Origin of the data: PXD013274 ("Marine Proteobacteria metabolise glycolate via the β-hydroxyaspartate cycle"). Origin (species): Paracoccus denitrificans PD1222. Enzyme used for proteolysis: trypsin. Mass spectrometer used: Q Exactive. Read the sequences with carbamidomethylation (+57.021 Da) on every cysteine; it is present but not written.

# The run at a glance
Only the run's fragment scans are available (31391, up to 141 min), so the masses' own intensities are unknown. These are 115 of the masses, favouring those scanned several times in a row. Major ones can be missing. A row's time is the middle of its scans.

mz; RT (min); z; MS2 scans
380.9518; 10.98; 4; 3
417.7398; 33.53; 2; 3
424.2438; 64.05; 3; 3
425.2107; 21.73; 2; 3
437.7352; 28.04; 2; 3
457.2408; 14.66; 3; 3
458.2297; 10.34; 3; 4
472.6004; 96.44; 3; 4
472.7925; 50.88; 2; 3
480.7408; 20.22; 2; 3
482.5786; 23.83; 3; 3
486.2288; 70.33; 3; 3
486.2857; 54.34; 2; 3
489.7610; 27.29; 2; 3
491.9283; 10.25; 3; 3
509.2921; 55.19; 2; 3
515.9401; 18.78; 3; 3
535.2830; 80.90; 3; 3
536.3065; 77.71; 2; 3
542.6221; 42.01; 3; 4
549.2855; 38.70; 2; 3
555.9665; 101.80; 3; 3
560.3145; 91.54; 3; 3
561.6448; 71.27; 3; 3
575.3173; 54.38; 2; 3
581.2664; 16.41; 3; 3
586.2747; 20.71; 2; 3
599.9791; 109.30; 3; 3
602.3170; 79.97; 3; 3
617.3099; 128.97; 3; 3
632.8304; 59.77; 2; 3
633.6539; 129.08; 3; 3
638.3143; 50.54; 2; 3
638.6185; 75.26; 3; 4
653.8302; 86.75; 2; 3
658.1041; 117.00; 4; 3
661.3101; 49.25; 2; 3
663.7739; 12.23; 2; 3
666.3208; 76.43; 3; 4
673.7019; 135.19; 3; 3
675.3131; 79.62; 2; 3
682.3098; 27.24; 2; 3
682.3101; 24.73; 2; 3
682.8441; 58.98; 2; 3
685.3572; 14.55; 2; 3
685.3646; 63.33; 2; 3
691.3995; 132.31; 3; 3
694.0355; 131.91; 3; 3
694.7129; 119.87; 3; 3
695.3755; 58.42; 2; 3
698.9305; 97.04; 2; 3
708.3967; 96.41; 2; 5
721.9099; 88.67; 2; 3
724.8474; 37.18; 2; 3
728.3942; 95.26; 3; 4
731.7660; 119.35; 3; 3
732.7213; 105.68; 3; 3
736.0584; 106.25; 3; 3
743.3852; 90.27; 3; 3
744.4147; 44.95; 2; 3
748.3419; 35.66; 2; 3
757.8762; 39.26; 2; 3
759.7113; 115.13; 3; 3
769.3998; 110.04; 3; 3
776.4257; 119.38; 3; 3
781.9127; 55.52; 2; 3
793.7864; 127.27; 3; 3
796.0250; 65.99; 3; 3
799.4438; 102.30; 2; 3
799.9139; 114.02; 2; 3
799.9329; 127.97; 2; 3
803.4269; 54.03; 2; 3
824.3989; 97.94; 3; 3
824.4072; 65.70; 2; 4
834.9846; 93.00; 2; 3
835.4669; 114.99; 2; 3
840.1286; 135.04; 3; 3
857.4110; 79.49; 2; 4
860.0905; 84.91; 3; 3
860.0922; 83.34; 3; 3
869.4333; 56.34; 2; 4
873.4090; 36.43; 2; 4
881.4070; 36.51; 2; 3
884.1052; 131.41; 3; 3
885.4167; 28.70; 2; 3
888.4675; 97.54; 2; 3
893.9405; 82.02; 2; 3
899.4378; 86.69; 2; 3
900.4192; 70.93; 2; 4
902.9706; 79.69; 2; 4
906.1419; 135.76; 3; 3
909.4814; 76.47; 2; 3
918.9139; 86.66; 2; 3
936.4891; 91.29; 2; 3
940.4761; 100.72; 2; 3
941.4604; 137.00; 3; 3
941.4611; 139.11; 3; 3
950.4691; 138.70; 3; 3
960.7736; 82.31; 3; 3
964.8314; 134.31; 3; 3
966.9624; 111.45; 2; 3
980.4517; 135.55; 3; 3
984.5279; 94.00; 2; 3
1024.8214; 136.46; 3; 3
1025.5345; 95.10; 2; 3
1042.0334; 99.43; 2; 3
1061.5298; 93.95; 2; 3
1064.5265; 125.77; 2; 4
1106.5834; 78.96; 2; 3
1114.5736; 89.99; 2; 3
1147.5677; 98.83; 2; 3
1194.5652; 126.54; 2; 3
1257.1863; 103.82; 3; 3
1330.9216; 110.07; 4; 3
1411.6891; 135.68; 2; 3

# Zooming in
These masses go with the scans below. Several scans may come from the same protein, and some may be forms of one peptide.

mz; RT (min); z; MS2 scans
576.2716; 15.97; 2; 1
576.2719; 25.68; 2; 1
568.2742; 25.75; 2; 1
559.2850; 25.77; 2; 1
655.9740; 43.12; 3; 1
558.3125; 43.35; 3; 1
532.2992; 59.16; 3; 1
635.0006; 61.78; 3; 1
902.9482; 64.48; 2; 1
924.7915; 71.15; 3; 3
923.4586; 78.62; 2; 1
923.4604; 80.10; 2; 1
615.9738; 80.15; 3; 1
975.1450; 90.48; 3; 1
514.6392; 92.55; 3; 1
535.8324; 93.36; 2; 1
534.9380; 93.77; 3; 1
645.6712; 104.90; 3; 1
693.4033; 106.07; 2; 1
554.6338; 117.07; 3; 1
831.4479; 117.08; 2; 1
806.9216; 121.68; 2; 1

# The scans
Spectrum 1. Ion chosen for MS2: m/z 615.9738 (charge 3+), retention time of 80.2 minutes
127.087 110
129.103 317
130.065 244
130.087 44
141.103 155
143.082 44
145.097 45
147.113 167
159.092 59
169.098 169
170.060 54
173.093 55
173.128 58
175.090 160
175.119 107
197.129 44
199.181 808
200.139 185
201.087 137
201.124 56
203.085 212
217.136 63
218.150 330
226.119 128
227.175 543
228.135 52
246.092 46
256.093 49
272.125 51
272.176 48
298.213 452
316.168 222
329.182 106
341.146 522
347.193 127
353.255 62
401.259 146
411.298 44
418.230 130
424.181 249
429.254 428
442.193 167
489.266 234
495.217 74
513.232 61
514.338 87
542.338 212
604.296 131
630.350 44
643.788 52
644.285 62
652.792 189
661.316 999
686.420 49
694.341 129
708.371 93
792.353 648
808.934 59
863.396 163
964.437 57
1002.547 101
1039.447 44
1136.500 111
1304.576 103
Potential peptides: {"LLAMIPAGDTAMGDAAEAK": "secure, 99%"}
Fragment assignments:
* 129.103 = y1-H2O
* 130.087 = y1-NH3
* 141.103 = internal PA-CO
* 143.082 = internal AA
* 145.097 = internal TA-CO
* 147.113 = y1
* 169.098 = internal PA
* 173.093 = internal TA
* 175.090 = internal AM-CO
* 199.181 = a2
* 200.139 = y2-H2O
* 201.087 = internal AE
* 201.124 = y2-NH3
* 203.085 = internal AM
* 218.150 = y2
* 226.119 = internal PAG
* 227.175 = b2
* 272.125 = internal AAE
* 298.213 = b3
* 316.168 = internal LAM
* 329.182 = y3-H2O
* 341.146 = internal PAGD
* 347.193 = y3
* 401.259 = a4
* 418.230 = y4
* 429.254 = b4
* 442.193 = internal PAGDT
* 489.266 = y5
* 513.232 = internal PAGDTA
* 542.338 = b5
* 604.296 = y6
* 643.788 = y14-H2O++
* 644.285 = y7-NH3
* 652.792 = y14++
* 661.316 = y7
* 792.353 = y8
* 863.396 = y9
* 964.437 = y10
* 1136.500 = y12
* 1304.576 = y14

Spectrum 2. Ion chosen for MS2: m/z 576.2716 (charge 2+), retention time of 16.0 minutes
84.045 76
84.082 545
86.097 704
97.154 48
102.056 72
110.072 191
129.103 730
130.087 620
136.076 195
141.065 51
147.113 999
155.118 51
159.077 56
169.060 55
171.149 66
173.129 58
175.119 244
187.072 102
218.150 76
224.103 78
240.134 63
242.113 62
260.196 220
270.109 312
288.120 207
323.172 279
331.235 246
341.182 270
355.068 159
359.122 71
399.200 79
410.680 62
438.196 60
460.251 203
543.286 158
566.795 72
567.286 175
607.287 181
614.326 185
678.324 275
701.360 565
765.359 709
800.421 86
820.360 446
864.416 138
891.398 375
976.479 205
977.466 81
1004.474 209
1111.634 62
Potential peptides: {"EGTVSAM(ox)GVER": "secure, 99%"}
Fragment assignments:
* 84.045 = E-H2O immonium
* 102.056 = a1
* 159.077 = a2
* 169.060 = b2-H2O
* 175.119 = y1
* 187.072 = b2
* 270.109 = b3-H2O
* 288.120 = b3
* 460.251 = y4
* 543.286 = y5-CH4SO
* 607.287 = y5
* 614.326 = y6-CH4SO
* 678.324 = y6
* 701.360 = y7-CH4SO
* 765.359 = y7
* 800.421 = y8-CH4SO

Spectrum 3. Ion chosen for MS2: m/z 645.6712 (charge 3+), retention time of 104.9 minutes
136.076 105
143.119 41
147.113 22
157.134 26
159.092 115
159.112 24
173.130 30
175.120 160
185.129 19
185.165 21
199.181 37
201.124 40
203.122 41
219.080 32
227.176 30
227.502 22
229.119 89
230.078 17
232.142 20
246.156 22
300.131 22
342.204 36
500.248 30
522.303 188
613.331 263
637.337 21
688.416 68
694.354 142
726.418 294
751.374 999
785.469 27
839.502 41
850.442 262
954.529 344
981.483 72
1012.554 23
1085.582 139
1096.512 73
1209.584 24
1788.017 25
Potential peptides: {"KAGGADLILDMVGGDYIAR": "secure, 99%"}
Fragment assignments:
* 136.076 = Y immonium
* 157.134 = internal IA-CO
* 175.120 = y1
* 185.129 = internal IA
* 199.181 = internal LI-CO
* 201.124 = internal DL-CO
* 227.176 = internal LI
* 229.119 = internal DL
* 230.078 = internal GGD
* 246.156 = y2
* 342.204 = internal DLI
* 500.248 = b6
* 522.303 = y4
* 613.331 = b7
* 637.337 = y5
* 694.354 = y6
* 726.418 = b8
* 751.374 = y7
* 839.502 = b9
* 850.442 = y8
* 954.529 = b10
* 981.483 = y9
* 1085.582 = b11
* 1096.512 = y10
* 1209.584 = y11

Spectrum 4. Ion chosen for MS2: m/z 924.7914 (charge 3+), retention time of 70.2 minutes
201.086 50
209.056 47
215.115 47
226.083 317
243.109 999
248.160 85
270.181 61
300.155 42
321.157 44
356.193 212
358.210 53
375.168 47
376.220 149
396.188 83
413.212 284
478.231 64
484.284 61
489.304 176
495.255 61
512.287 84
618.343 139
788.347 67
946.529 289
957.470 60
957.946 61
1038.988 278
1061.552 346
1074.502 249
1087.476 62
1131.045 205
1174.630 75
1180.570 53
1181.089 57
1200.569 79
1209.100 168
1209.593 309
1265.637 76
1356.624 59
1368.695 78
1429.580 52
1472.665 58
Potential peptides: {"NQLGVLAYCQEQGHIDGTAVEIQTK": "secure, 99%"}
Fragment assignments:
* 215.115 = a2
* 226.083 = b2-NH3
* 243.109 = b2
* 248.160 = y2
* 270.181 = internal LGV
* 300.155 = internal AVE
* 356.193 = b3
* 358.210 = y3-H2O
* 376.220 = y3
* 396.188 = b4-NH3
* 413.212 = b4
* 489.304 = y4
* 495.255 = b5-NH3
* 512.287 = b5
* 618.343 = y5
* 946.529 = y9
* 957.470 = y17++
* 1038.988 = y18++
* 1061.552 = y10
* 1074.502 = y19++
* 1131.045 = y20++
* 1174.630 = y11
* 1180.570 = y21++
* 1200.569 = y22-NH3++
* 1209.100 = y22++
* 1209.593 = y22++ isotope
* 1265.637 = y23++
* 1368.695 = y13

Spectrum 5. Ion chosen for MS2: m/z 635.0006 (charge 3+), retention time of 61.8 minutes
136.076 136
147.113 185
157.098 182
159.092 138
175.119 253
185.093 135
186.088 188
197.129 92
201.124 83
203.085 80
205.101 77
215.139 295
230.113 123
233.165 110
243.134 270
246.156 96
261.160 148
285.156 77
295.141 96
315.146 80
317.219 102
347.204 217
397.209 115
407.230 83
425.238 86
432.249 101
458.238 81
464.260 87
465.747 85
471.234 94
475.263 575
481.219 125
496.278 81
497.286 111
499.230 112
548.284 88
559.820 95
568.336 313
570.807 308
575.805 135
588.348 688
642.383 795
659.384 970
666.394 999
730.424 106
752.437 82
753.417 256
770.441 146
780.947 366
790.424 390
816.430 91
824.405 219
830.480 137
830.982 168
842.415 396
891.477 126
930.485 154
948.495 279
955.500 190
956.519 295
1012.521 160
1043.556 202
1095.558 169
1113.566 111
Potential peptides: {"FLVHGGSSGIGTMAIQTAR": "secure, 99%"}
Fragment assignments:
* 175.119 = y1
* 203.085 = internal MA
* 230.113 = internal QT
* 233.165 = a2
* 246.156 = y2
* 261.160 = b2
* 347.204 = y3
* 458.238 = y4-NH3
* 465.747 = y9-H2O++
* 475.263 = y4
* 497.286 = b4
* 548.284 = b12-H2O++
* 588.348 = y5
* 659.384 = y6
* 790.424 = y7
* 824.405 = b9-H2O
* 842.415 = b9
* 891.477 = y8
* 930.485 = y9-H2O
* 948.495 = y9
* 955.500 = b10
* 1012.521 = b11
* 1095.558 = b12-H2O
* 1113.566 = b12

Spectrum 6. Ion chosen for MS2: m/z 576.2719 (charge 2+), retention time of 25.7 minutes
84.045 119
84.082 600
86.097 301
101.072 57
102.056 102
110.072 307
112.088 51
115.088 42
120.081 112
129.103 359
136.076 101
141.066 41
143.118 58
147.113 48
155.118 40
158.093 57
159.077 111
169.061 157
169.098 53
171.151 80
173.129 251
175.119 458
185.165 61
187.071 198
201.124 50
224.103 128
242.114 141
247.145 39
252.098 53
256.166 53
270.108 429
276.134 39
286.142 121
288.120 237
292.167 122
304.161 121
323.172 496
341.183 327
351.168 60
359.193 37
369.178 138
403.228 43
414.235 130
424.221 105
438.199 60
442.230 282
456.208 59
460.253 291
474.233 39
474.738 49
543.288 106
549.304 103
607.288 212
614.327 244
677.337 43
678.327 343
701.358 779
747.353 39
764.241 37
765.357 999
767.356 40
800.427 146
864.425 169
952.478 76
The same precursor as scan 2, but 10 min later. Recurring here: that scan's b2, b3, y1, y4, y5, y6 and y7.
Potential peptides: {"EGTVSAM(ox)GVER": "secure, 99%"}
Fragment assignments:
* 84.045 = E-H2O immonium
* 102.056 = a1
* 112.088 = R-NH3 immonium
* 158.093 = y1-NH3
* 159.077 = a2
* 169.061 = b2-H2O
* 175.119 = y1
* 187.071 = b2
* 270.108 = b3-H2O
* 286.142 = internal GVE
* 288.120 = b3
* 304.161 = y2
* 359.193 = internal TVSA
* 369.178 = b4-H2O
* 403.228 = y3
* 456.208 = b5-H2O
* 460.253 = y4
* 474.233 = y9-H2O++
* 543.288 = y5-CH4SO
* 607.288 = y5
* 614.327 = y6-CH4SO
* 678.327 = y6
* 701.358 = y7-CH4SO
* 747.353 = y7-H2O
* 765.357 = y7
* 800.427 = y8-CH4SO
* 864.425 = y8

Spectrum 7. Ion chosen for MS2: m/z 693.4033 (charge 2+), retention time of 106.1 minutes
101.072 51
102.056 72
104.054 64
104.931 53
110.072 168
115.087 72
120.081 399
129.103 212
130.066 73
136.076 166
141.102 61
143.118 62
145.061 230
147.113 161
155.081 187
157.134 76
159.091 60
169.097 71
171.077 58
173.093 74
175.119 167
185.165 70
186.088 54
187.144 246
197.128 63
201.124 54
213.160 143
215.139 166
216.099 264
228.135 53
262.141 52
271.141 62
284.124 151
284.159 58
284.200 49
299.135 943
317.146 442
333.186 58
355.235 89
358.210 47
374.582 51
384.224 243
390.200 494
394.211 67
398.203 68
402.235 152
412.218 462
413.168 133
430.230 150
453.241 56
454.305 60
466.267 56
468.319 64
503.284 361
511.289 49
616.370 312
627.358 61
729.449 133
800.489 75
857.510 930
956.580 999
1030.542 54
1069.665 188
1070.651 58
Potential peptides: {"SGATIVGALLLGADK": "secure, 99%"}
Fragment assignments:
* 129.103 = y1-H2O
* 145.061 = b2
* 147.113 = y1
* 155.081 = internal AT-H2O
* 173.093 = internal AT
* 185.165 = internal IV-CO
* 187.144 = internal TI-CO
* 197.128 = internal TI-H2O
* 213.160 = internal IV
* 215.139 = internal TI
* 216.099 = b3
* 228.135 = internal VGA
* 262.141 = y2
* 284.200 = internal LLG
* 299.135 = b4-H2O
* 317.146 = b4
* 355.235 = internal GALL
* 390.200 = y4
* 402.235 = a5
* 412.218 = b5-H2O
* 430.230 = b5
* 503.284 = y5
* 511.289 = b6-H2O
* 616.370 = y6
* 729.449 = y7
* 800.489 = y8
* 857.510 = y9
* 956.580 = y10
* 1069.665 = y11

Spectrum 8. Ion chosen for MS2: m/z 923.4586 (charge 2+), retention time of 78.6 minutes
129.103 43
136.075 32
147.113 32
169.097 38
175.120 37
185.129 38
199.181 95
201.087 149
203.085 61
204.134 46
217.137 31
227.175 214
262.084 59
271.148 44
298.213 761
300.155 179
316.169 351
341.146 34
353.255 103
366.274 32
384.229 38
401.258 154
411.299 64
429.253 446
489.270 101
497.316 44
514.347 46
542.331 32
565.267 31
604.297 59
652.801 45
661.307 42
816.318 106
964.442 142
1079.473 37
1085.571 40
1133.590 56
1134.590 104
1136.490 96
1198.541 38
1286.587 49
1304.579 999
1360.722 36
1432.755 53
The same neutral mass as scan 1, in a different charge state, but 2 min earlier. Recurring here: scan 1's b4, y1, y5, y6, y10, y12, y14 and y14++.
Potential peptides: {"LLAMIPAGDTAMGDAAEAK": "secure, 99%"}
Fragment assignments:
* 129.103 = y1-H2O
* 147.113 = y1
* 169.097 = internal PA
* 185.129 = internal LA
* 199.181 = a2
* 201.087 = internal AE
* 203.085 = internal AM
* 227.175 = b2
* 298.213 = b3
* 316.169 = internal LAM
* 341.146 = internal PAGD
* 401.258 = a4
* 429.253 = b4
* 489.270 = y5
* 604.297 = y6
* 652.801 = y14++
* 964.442 = y10
* 1079.473 = y11
* 1136.490 = y12
* 1304.579 = y14

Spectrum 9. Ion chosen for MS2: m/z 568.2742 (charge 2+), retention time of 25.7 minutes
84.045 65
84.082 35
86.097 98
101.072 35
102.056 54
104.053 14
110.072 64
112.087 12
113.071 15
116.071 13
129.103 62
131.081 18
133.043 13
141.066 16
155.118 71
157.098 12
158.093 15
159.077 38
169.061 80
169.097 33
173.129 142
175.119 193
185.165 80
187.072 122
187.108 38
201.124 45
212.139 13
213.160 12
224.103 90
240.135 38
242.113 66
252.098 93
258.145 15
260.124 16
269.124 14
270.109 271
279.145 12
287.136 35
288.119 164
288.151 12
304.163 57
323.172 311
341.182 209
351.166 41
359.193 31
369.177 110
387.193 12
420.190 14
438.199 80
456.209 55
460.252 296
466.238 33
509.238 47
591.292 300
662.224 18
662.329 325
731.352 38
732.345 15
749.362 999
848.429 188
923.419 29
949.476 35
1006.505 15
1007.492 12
Relative to scan 2, the neutral mass is about 15.99 Da lighter. Shared peaks include that scan's b2, b3, y1 and y4. Shifted by that mass: scan 2's y5 to 591.292, y6 to 662.329, y7 to 749.362.
Potential peptides: {"EGTVSAMGVER": "secure, 99%"}
Fragment assignments:
* 84.045 = E-H2O immonium
* 102.056 = a1
* 104.053 = M immonium
* 112.087 = R-NH3 immonium
* 129.103 = internal GV-CO
* 157.098 = internal GV
* 158.093 = y1-NH3
* 159.077 = a2
* 169.061 = b2-H2O
* 169.097 = internal VS-H2O
* 173.129 = internal TV-CO
* 175.119 = y1
* 187.072 = b2
* 187.108 = internal VS
* 201.124 = internal TV
* 240.135 = internal GTV-H2O
* 258.145 = internal GTV
* 260.124 = a3
* 270.109 = b3-H2O
* 287.136 = y2-NH3
* 288.119 = b3
* 304.163 = y2
* 359.193 = internal TVSA
* 369.177 = b4-H2O
* 456.209 = b5-H2O
* 460.252 = y4
* 466.238 = y9-H2O++
* 591.292 = y5
* 662.329 = y6
* 731.352 = y7-H2O
* 749.362 = y7
* 848.429 = y8
* 949.476 = y9
* 1006.505 = y10

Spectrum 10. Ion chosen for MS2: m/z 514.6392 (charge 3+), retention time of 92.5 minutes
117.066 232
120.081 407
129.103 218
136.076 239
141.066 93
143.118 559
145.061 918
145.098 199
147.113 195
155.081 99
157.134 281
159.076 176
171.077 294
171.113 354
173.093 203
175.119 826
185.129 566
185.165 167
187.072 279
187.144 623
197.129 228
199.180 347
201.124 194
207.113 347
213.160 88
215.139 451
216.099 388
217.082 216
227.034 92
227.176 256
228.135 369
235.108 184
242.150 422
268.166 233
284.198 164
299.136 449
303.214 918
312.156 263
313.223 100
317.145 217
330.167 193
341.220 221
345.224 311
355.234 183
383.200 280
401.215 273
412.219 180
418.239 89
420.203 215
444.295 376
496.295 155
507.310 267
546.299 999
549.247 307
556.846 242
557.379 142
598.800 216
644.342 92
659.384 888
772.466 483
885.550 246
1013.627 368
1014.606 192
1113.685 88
Relative to scan 7, this peptide measures about 156.10 Da heavier. Shared peaks include that scan's b2, b3 and b4. Shifted by that mass: that scan's y1 to 303.214 (y2 here), y2 to 418.239 (y3 here), y4 to 546.299 (y5 here), y5 to 659.384 (y6 here), y6 to 772.466 (y7 here).
Potential peptides: {"SGATIVGALLLGADKR": "secure, 99%"}
Fragment assignments:
* 117.066 = a2
* 143.118 = internal LG-CO
* 145.061 = b2
* 145.098 = internal AT-CO
* 155.081 = internal AT-H2O
* 157.134 = internal AL-CO
* 159.076 = internal AD-CO
* 171.113 = internal LG
* 173.093 = internal AT
* 175.119 = y1
* 185.129 = internal AL
* 185.165 = internal IV-CO
* 187.072 = internal AD
* 187.144 = internal TI-CO
* 197.129 = internal TI-H2O
* 199.180 = internal LL-CO
* 213.160 = internal IV
* 215.139 = internal TI
* 216.099 = b3
* 227.176 = internal LL
* 228.135 = internal VGA
* 242.150 = internal GAL
* 284.198 = internal LLG
* 299.136 = b4-H2O
* 303.214 = y2
* 317.145 = b4
* 341.220 = internal IVGA
* 355.234 = internal GALL
* 401.215 = y3-NH3
* 412.219 = b5-H2O
* 418.239 = y3
* 507.310 = y10++
* 546.299 = y5
* 556.846 = y11++
* 659.384 = y6
* 772.466 = y7
* 885.550 = y8

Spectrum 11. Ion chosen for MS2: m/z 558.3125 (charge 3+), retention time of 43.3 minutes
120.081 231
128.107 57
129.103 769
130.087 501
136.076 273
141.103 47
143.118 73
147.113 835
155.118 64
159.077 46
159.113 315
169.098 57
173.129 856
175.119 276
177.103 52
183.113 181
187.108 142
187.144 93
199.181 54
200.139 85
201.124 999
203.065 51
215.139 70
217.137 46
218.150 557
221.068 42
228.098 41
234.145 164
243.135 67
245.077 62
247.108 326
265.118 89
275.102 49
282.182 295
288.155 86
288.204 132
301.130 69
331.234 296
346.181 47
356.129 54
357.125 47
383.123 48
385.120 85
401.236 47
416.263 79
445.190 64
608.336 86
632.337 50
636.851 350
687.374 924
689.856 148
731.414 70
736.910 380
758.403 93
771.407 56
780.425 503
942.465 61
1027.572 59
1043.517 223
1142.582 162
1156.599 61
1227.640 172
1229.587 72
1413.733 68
Potential peptides: {"LSVTGSTLRPQSDLAK": "secure, 99%"}
Fragment assignments:
* 129.103 = y1-H2O
* 130.087 = y1-NH3
* 147.113 = y1
* 159.077 = internal TG
* 159.113 = internal SV-CO
* 169.098 = internal SV-H2O
* 173.129 = a2
* 183.113 = b2-H2O
* 187.108 = internal SV
* 187.144 = internal TL-CO
* 200.139 = y2-H2O
* 201.124 = b2
* 203.065 = internal SD
* 215.139 = internal TL
* 218.150 = y2
* 282.182 = b3-H2O
* 288.155 = internal SVT
* 331.234 = y3
* 401.236 = b4
* 608.336 = y11++
* 636.851 = y12++
* 687.374 = y13++
* 736.910 = y14++
* 758.403 = y7
* 771.407 = y15-H2O++
* 780.425 = y15++

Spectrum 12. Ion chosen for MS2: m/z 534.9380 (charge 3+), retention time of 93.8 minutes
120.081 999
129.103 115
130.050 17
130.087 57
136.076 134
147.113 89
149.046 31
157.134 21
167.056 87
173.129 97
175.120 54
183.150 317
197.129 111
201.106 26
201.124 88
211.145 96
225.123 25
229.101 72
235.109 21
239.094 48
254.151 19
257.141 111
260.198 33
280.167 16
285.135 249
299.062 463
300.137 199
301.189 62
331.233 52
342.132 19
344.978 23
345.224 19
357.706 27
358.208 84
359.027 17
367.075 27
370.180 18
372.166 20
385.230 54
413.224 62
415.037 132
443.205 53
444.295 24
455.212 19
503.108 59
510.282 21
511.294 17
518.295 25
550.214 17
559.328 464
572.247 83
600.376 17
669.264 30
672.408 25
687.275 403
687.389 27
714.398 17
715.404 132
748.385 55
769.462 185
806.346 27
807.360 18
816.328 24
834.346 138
Potential peptides: {"HFSAEDFPLPMALK": "secure, 99%"}
Fragment assignments:
* 120.081 = F immonium
* 129.103 = y1-H2O
* 130.087 = y1-NH3
* 147.113 = y1
* 183.150 = internal PL-CO
* 201.106 = internal PM-CO
* 211.145 = internal PL
* 229.101 = internal PM
* 235.109 = internal FS
* 257.141 = a2
* 260.198 = y2
* 280.167 = y5++
* 285.135 = b2
* 300.137 = internal PMA
* 331.233 = y3
* 372.166 = b3
* 385.230 = y7++
* 413.224 = internal LPMA
* 443.205 = b4
* 559.328 = y5
* 572.247 = b5
* 669.264 = b6-H2O
* 672.408 = y6
* 687.275 = b6
* 769.462 = y7
* 806.346 = a7
* 816.328 = b7-H2O
* 834.346 = b7

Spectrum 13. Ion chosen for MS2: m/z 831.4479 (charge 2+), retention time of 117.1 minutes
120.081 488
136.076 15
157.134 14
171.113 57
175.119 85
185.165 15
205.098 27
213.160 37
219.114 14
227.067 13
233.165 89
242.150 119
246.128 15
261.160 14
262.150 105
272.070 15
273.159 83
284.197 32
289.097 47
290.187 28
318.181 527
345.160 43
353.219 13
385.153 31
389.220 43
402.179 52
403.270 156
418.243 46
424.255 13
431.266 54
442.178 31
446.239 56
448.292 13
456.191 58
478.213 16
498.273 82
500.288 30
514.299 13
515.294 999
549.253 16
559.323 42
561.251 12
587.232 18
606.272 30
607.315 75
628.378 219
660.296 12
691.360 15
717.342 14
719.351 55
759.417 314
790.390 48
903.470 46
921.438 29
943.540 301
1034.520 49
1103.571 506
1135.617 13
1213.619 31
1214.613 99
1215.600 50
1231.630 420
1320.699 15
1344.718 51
Potential peptides: {"IGFIQCLAMIPGVSR": "secure, 99%"}
Fragment assignments:
* 120.081 = F immonium
* 171.113 = b2
* 175.119 = y1
* 205.098 = internal GF
* 233.165 = internal FI-CO
* 242.150 = internal IQ
* 261.160 = internal FI
* 262.150 = y2
* 289.097 = internal QC
* 290.187 = a3
* 318.181 = b3
* 345.160 = internal CLA
* 389.220 = internal FIQ
* 402.179 = internal IQC
* 403.270 = a4
* 418.243 = y4
* 431.266 = b4
* 446.239 = internal GFIQ
* 498.273 = y5-NH3
* 515.294 = y5
* 549.253 = internal FIQC
* 559.323 = b5
* 607.315 = y11-H2O++
* 628.378 = y6
* 691.360 = a6
* 719.351 = b6
* 759.417 = y7
* 903.470 = b8
* 943.540 = y9
* 1034.520 = b9
* 1103.571 = y10
* 1213.619 = y11-H2O
* 1214.613 = y11-NH3
* 1231.630 = y11
* 1344.718 = y12

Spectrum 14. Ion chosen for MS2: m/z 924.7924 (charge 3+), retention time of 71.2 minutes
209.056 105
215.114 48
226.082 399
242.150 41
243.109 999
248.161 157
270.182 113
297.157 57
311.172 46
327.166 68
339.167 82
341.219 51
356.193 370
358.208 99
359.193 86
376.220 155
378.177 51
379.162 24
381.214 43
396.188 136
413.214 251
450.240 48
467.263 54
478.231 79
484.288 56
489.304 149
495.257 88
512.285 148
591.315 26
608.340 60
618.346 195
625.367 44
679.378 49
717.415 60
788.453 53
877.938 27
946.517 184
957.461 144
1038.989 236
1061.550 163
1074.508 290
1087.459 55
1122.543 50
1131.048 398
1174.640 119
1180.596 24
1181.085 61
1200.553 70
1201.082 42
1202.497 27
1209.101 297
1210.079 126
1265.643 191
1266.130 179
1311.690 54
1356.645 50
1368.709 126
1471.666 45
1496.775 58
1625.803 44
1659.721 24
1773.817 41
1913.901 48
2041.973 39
Same precursor as scan 4. Shared peaks include scan 4's y11, y13, y17++, y18++, y19++, y20++, y22++ and y23++.
Potential peptides: {"NQLGVLAYCQEQGHIDGTAVEIQTK": "secure, 99%"}
Fragment assignments:
* 215.114 = a2
* 226.082 = b2-NH3
* 242.150 = internal QL
* 243.109 = b2
* 248.161 = y2
* 270.182 = internal LGV
* 339.167 = b3-NH3
* 341.219 = internal GVLA
* 356.193 = b3
* 358.208 = y3-H2O
* 359.193 = y3-NH3
* 376.220 = y3
* 396.188 = b4-NH3
* 413.214 = b4
* 484.288 = a5
* 489.304 = y4
* 495.257 = b5-NH3
* 512.285 = b5
* 608.340 = b6-NH3
* 618.346 = y5
* 625.367 = b6
* 679.378 = b7-NH3
* 717.415 = y6
* 788.453 = y7
* 946.517 = y9
* 957.461 = y17++
* 1038.989 = y18++
* 1061.550 = y10
* 1074.508 = y19++
* 1122.543 = y20-NH3++
* 1131.048 = y20++
* 1174.640 = y11
* 1209.101 = y22++
* 1265.643 = y23++
* 1311.690 = y12
* 1368.709 = y13
* 1496.775 = y14
* 1625.803 = y15
* 1913.901 = y17

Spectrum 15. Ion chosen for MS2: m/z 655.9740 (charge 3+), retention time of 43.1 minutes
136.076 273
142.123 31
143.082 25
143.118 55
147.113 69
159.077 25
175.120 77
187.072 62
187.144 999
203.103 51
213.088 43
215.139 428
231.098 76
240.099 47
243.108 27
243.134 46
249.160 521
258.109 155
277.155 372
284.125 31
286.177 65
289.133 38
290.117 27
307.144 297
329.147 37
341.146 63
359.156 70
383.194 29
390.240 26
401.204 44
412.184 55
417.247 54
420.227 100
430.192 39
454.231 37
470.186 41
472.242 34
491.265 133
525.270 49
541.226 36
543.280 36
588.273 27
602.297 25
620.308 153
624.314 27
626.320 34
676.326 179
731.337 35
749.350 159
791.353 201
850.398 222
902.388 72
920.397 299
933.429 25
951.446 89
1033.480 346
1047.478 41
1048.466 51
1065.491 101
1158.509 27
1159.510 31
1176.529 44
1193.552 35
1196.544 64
Potential peptides: {"TLADAATEQNTTEEALCK": "secure, 99%"}
Fragment assignments:
* 143.082 = internal AA
* 147.113 = y1
* 159.077 = internal AD-CO
* 187.072 = internal AD
* 187.144 = a2
* 203.103 = internal TT
* 213.088 = internal TE-H2O
* 215.139 = b2
* 231.098 = internal TE
* 240.099 = internal EQ-H2O
* 243.108 = internal QN
* 258.109 = internal EQ
* 286.177 = b3
* 289.133 = y2-H2O
* 290.117 = y2-NH3
* 307.144 = y2
* 329.147 = internal ADAA
* 341.146 = internal TEQ-H2O
* 359.156 = internal TEQ
* 383.194 = b4-H2O
* 401.204 = b4
* 420.227 = y3
* 430.192 = internal ATEQ
* 454.231 = b5-H2O
* 472.242 = b5
* 491.265 = y4
* 525.270 = b6-H2O
* 543.280 = b6
* 588.273 = y10-H2O++
* 602.297 = y5-H2O
* 620.308 = y5
* 626.320 = b7-H2O
* 731.337 = y6-H2O
* 749.350 = y6
* 850.398 = y7
* 933.429 = y8-H2O
* 951.446 = y8
* 1047.478 = y9-H2O
* 1048.466 = y9-NH3
* 1065.491 = y9
* 1176.529 = y10-NH3
* 1193.552 = y10
Likely also present: IYIEDGSDIER [z=2] - y1 175.120, b2 277.155, b3 390.240, y3 417.247, y6 676.326, y7 791.353, y8 920.397, y9 1033.480, y10 1196.544

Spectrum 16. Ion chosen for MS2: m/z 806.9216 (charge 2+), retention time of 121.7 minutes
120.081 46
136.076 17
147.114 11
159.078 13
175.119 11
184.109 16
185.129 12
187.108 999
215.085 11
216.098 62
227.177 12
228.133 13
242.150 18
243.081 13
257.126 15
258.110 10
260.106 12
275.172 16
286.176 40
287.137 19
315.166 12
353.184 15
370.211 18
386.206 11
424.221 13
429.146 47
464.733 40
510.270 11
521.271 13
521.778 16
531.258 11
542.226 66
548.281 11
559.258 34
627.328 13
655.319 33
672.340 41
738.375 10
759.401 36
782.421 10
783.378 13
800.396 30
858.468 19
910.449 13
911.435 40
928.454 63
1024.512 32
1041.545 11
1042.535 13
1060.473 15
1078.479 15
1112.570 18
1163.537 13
Potential peptides: {"QMEGLLQQLASQVPA": "secure, 99%"}
Fragment assignments:
* 159.078 = internal AS
* 185.129 = internal LA
* 187.108 = y2
* 216.098 = internal SQ
* 227.177 = internal LL
* 228.133 = internal QV
* 242.150 = internal LQ
* 243.081 = b2-NH3
* 257.126 = internal QQ
* 260.106 = b2
* 286.176 = y3
* 287.137 = internal ASQ
* 315.166 = internal SQV
* 370.211 = internal LQQ
* 386.206 = internal ASQV
* 429.146 = b4-NH3
* 531.258 = a5
* 542.226 = b5-NH3
* 559.258 = b5
* 655.319 = b6-NH3
* 672.340 = b6
* 783.378 = b7-NH3
* 800.396 = b7
* 910.449 = b8-H2O
* 911.435 = b8-NH3
* 928.454 = b8
* 1024.512 = b9-NH3
* 1041.545 = b9
* 1112.570 = b10
Likely also present: FRDDLDASGTIQELVQNLEGAK [z=3] - y1 147.114, y3 275.172, y7 759.401, y8 858.468, b10 1078.479

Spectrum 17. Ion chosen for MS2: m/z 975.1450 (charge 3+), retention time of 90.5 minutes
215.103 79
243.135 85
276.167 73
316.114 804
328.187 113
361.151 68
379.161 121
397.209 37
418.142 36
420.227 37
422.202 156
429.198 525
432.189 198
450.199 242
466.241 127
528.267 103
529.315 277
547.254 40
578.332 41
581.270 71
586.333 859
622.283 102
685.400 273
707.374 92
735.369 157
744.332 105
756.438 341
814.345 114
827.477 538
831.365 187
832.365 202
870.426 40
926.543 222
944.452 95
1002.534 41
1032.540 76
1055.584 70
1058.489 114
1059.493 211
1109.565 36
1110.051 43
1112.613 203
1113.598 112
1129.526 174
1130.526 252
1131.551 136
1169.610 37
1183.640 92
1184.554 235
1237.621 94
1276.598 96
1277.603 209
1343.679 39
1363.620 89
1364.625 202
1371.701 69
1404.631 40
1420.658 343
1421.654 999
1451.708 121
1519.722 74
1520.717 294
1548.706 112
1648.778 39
Potential peptides: {"AGSYAPPPGASDLPGLECAGEVAAVGPGVTR": "secure, 99%"}
Fragment assignments:
* 276.167 = y2
* 361.151 = b4-H2O
* 379.161 = b4
* 397.209 = internal PGLE
* 418.142 = internal ECAG
* 420.227 = internal PPPGA
* 422.202 = a5
* 432.189 = b5-H2O
* 450.199 = b5
* 529.315 = y5
* 547.254 = b6
* 586.333 = y6
* 685.400 = y7
* 756.438 = y8
* 827.477 = y9
* 926.543 = y10
* 1055.584 = y11
* 1112.613 = y12
* 1131.551 = y24-H2O++
* 1183.640 = y13
* 1184.554 = b13
* 1237.621 = y26++
* 1343.679 = y14
* 1451.708 = b16
Likely also present: DAELVGSFANLSYDQYR [z=2] - b3 316.114, b4 429.198, y3 466.241, b5 528.267, y4 581.270, y5 744.332, y6 831.365, y7 944.452, y8 1058.489, y9 1129.526, y10 1276.598, y12 1420.658, y13 1519.722

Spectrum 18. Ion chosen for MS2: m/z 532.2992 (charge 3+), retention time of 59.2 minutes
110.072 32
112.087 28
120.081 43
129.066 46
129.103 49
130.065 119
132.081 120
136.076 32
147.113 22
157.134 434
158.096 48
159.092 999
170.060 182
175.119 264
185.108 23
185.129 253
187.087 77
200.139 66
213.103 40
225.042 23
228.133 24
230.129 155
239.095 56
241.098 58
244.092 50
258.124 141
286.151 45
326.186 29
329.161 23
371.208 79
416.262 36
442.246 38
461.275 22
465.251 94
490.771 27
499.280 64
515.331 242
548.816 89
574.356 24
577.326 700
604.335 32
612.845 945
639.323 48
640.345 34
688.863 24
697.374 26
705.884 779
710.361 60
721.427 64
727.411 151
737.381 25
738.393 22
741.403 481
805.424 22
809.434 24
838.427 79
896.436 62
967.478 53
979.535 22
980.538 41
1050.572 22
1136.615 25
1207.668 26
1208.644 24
Potential peptides: {"IAWAGVNRPDVLQR": "secure, 99%"}
Fragment assignments:
* 112.087 = R-NH3 immonium
* 129.066 = internal AG
* 157.134 = a2
* 159.092 = W immonium
* 175.119 = y1
* 185.129 = b2
* 228.133 = internal AGV
* 230.129 = internal AW-CO
* 258.124 = internal AW
* 286.151 = y2-NH3
* 329.161 = internal AWA
* 371.208 = b3
* 416.262 = y3
* 442.246 = b4
* 490.771 = y8-NH3++
* 499.280 = y8++
* 515.331 = y4
* 548.816 = y9++
* 577.326 = y10++
* 604.335 = y11-NH3++
* 612.845 = y11++
* 697.374 = y12-NH3++
* 705.884 = y12++
* 727.411 = y6
* 741.403 = y13++
* 1136.615 = y10-NH3

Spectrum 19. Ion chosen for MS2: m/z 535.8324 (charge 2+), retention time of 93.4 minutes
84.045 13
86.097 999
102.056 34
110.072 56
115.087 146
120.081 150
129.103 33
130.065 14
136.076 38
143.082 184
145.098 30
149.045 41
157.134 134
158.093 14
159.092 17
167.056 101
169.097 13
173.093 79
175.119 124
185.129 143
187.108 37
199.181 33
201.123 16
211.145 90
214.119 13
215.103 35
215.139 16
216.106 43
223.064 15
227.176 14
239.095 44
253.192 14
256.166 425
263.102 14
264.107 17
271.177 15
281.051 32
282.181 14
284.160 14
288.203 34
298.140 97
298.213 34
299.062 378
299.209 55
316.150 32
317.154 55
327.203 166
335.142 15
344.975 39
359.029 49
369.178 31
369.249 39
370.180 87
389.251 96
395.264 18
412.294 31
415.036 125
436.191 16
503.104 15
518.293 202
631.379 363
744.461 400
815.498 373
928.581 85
Potential peptides: {"AALALLETLR": "secure, 99%"}
Fragment assignments:
* 84.045 = E-H2O immonium
* 86.097 = L/I immonium
* 102.056 = E immonium
* 115.087 = a2
* 143.082 = b2
* 157.134 = internal AL-CO
* 158.093 = y1-NH3
* 175.119 = y1
* 185.129 = internal AL
* 199.181 = internal LL-CO
* 215.139 = internal TL
* 227.176 = internal LL
* 256.166 = b3
* 271.177 = y2-NH3
* 288.203 = y2
* 298.213 = internal LAL
* 299.209 = a4
* 327.203 = b4
* 369.249 = internal ALAL
* 389.251 = y3
* 518.293 = y4
* 631.379 = y5
* 744.461 = y6
* 815.498 = y7
* 928.581 = y8

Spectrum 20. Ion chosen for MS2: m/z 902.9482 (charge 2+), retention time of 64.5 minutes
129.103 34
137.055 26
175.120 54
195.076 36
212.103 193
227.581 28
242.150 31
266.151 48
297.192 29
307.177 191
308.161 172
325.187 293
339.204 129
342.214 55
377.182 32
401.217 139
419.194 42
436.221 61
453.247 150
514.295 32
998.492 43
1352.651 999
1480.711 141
Potential peptides: {"NPLQPEQSYAYLPER": "secure, 99%"}
Fragment assignments:
* 175.120 = y1
* 195.076 = b2-NH3
* 212.103 = b2
* 242.150 = internal LQ
* 297.192 = a3
* 307.177 = b3-H2O
* 308.161 = b3-NH3
* 325.187 = b3
* 339.204 = internal PLQ
* 401.217 = y3
* 436.221 = b4-NH3
* 453.247 = b4
* 514.295 = y4
* 998.492 = y8
* 1352.651 = y11
* 1480.711 = y12

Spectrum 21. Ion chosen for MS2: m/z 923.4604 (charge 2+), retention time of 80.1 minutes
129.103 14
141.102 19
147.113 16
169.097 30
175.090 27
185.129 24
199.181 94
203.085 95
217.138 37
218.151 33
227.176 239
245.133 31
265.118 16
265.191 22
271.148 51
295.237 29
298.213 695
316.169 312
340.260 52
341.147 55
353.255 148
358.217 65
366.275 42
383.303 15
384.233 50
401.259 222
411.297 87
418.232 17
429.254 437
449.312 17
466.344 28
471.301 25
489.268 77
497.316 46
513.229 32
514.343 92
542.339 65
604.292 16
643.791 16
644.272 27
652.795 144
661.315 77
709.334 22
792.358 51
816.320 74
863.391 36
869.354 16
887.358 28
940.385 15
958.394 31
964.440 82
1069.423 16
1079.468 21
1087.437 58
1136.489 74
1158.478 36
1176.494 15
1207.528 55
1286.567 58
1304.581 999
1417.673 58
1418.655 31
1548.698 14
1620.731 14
The same precursor as scan 8. Shared peaks include that scan's y1, y5, y6, y10, y11, y12, y14 and y14++.
Potential peptides: {"LLAMIPAGDTAMGDAAEAK": "secure, 99%"}
Fragment assignments:
* 129.103 = y1-H2O
* 141.102 = internal PA-CO
* 147.113 = y1
* 169.097 = internal PA
* 175.090 = internal AM-CO
* 185.129 = internal LA
* 199.181 = a2
* 203.085 = internal AM
* 217.138 = internal MI-CO
* 218.151 = y2
* 227.176 = b2
* 245.133 = internal MI
* 298.213 = b3
* 316.169 = internal LAM
* 341.147 = internal PAGD
* 401.259 = a4
* 418.232 = y4
* 429.254 = b4
* 489.268 = y5
* 513.229 = internal PAGDTA
* 514.343 = a5
* 542.339 = b5
* 604.292 = y6
* 643.791 = y14-H2O++
* 652.795 = y14++
* 661.315 = y7
* 709.334 = y15++
* 792.358 = y8
* 863.391 = y9
* 964.440 = y10
* 1079.468 = y11
* 1136.489 = y12
* 1207.528 = y13
* 1286.567 = y14-H2O
* 1304.581 = y14
* 1417.673 = y15
* 1548.698 = y16

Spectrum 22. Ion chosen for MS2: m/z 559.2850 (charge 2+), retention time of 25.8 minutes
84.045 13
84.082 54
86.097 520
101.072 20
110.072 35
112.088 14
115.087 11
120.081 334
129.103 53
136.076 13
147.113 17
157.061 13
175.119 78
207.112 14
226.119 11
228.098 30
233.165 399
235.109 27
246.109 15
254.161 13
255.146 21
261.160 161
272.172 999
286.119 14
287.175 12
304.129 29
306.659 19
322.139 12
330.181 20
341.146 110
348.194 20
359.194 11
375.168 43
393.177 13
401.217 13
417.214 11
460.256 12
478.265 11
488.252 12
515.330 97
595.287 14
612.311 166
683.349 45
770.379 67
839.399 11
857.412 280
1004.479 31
Potential peptides: {"IFSSAPQDPR": "secure, 99%"}
Fragment assignments:
* 84.045 = Q-NH3 immonium
* 86.097 = L/I immonium
* 101.072 = Q immonium
* 112.088 = R-NH3 immonium
* 120.081 = F immonium
* 175.119 = y1
* 207.112 = internal FS-CO
* 226.119 = internal PQ
* 228.098 = internal SSA-H2O
* 233.165 = a2
* 235.109 = internal FS
* 246.109 = internal SSA
* 254.161 = y2-H2O
* 255.146 = y2-NH3
* 261.160 = b2
* 272.172 = y2
* 304.129 = internal FSS-H2O
* 306.659 = y5++
* 322.139 = internal FSS
* 330.181 = b3-H2O
* 341.146 = internal PQD
* 348.194 = b3
* 393.177 = internal FSSA
* 417.214 = b4-H2O
* 488.252 = b5-H2O
* 595.287 = y5-NH3
* 612.311 = y5
* 683.349 = y6
* 770.379 = y7
* 839.399 = y8-H2O
* 857.412 = y8
* 1004.479 = y9

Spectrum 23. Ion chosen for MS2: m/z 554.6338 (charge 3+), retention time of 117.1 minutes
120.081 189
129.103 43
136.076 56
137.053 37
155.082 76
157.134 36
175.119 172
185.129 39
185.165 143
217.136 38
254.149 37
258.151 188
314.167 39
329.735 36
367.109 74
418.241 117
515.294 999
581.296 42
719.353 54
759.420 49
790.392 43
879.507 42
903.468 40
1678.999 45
The same neutral mass as scan 13, in a different charge state and at about the same time. Shared peaks include that scan's b6, b8, y1, y4, y5 and y7.
Potential peptides: {"IGFIQCLAMIPGVSR": "probable, 90%"}
Fragment assignments:
* 120.081 = F immonium
* 155.082 = internal PG
* 157.134 = internal LA-CO
* 175.119 = y1
* 185.129 = internal LA
* 254.149 = internal PGV
* 258.151 = y5++
* 418.241 = y4
* 515.294 = y5
* 719.353 = b6
* 759.420 = y7
* 903.468 = b8

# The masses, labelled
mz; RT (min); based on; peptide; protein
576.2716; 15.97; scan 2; EGTVSAM(ox)GVER; Uncharacterized protein (A1B9D7)
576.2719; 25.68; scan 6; EGTVSAM(ox)GVER; Uncharacterized protein (A1B9D7)
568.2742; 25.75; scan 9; EGTVSAMGVER; Uncharacterized protein (A1B9D7)
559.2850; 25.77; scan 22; IFSSAPQDPR; uppP
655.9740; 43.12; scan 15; TLADAATEQNTTEEALCK; Uncharacterized protein (A1B9D7)
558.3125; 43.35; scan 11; LSVTGSTLRPQSDLAK; Alcohol dehydrogenase, zinc-binding domain protein (A1B4B7)
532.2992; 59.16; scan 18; IAWAGVNRPDVLQR; Alcohol dehydrogenase, zinc-binding domain protein (A1B4B7)
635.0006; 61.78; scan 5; FLVHGGSSGIGTMAIQTAR; Alcohol dehydrogenase, zinc-binding domain protein (A1B4B7)
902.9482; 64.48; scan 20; NPLQPEQSYAYLPER; Beta-lactamase (A1B5F4)
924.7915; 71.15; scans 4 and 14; NQLGVLAYCQEQGHIDGTAVEIQTK; Uncharacterized protein (A1B9D7)
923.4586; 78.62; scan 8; LLAMIPAGDTAMGDAAEAK; Uncharacterized protein (A1B9D7)
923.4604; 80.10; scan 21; LLAMIPAGDTAMGDAAEAK; Uncharacterized protein (A1B9D7)
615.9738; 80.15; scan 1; LLAMIPAGDTAMGDAAEAK; Uncharacterized protein (A1B9D7)
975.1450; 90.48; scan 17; AGSYAPPPGASDLPGLECAGEVAAVGPGVTR; Alcohol dehydrogenase, zinc-binding domain protein (A1B4B7)
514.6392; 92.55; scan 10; SGATIVGALLLGADKR; uppP
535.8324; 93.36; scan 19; AALALLETLR; Beta-lactamase (A1B5F4)
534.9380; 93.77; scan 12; HFSAEDFPLPMALK; uppP
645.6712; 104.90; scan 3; KAGGADLILDMVGGDYIAR; Alcohol dehydrogenase, zinc-binding domain protein (A1B4B7)
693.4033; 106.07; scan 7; SGATIVGALLLGADK; uppP
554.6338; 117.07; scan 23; IGFIQCLAMIPGVSR; uppP
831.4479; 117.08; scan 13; IGFIQCLAMIPGVSR; uppP
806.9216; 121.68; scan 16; QMEGLLQQLASQVPA; Uncharacterized protein (A1B9D7)

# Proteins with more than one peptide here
- Scans 1, 2, 4, 6, 8, 9, 14, 15, 16 and 21: 5 peptides of Uncharacterized protein (Pden_4065, A1B9D7). These scans cover residues 57-100 and 103-146 of its 146 residues.
- Scans 3, 5, 11, 17 and 18: 5 peptides of Alcohol dehydrogenase, zinc-binding domain protein (Pden_2269, A1B4B7). These scans cover residues 34-78, 143-161, 201-219 and 253-268 of its 325 residues.
- Scans 7, 10, 12, 13, 22 and 23: 5 peptides of Undecaprenyl-diphosphatase (uppP, A1AZA9). These scans cover residues 68-77 and 137-181 of its 267 residues.
- Scans 19 and 20: 2 peptides of Beta-lactamase (Pden_2661, A1B5F4). These scans cover residues 236-250 and 270-279 of its 377 residues.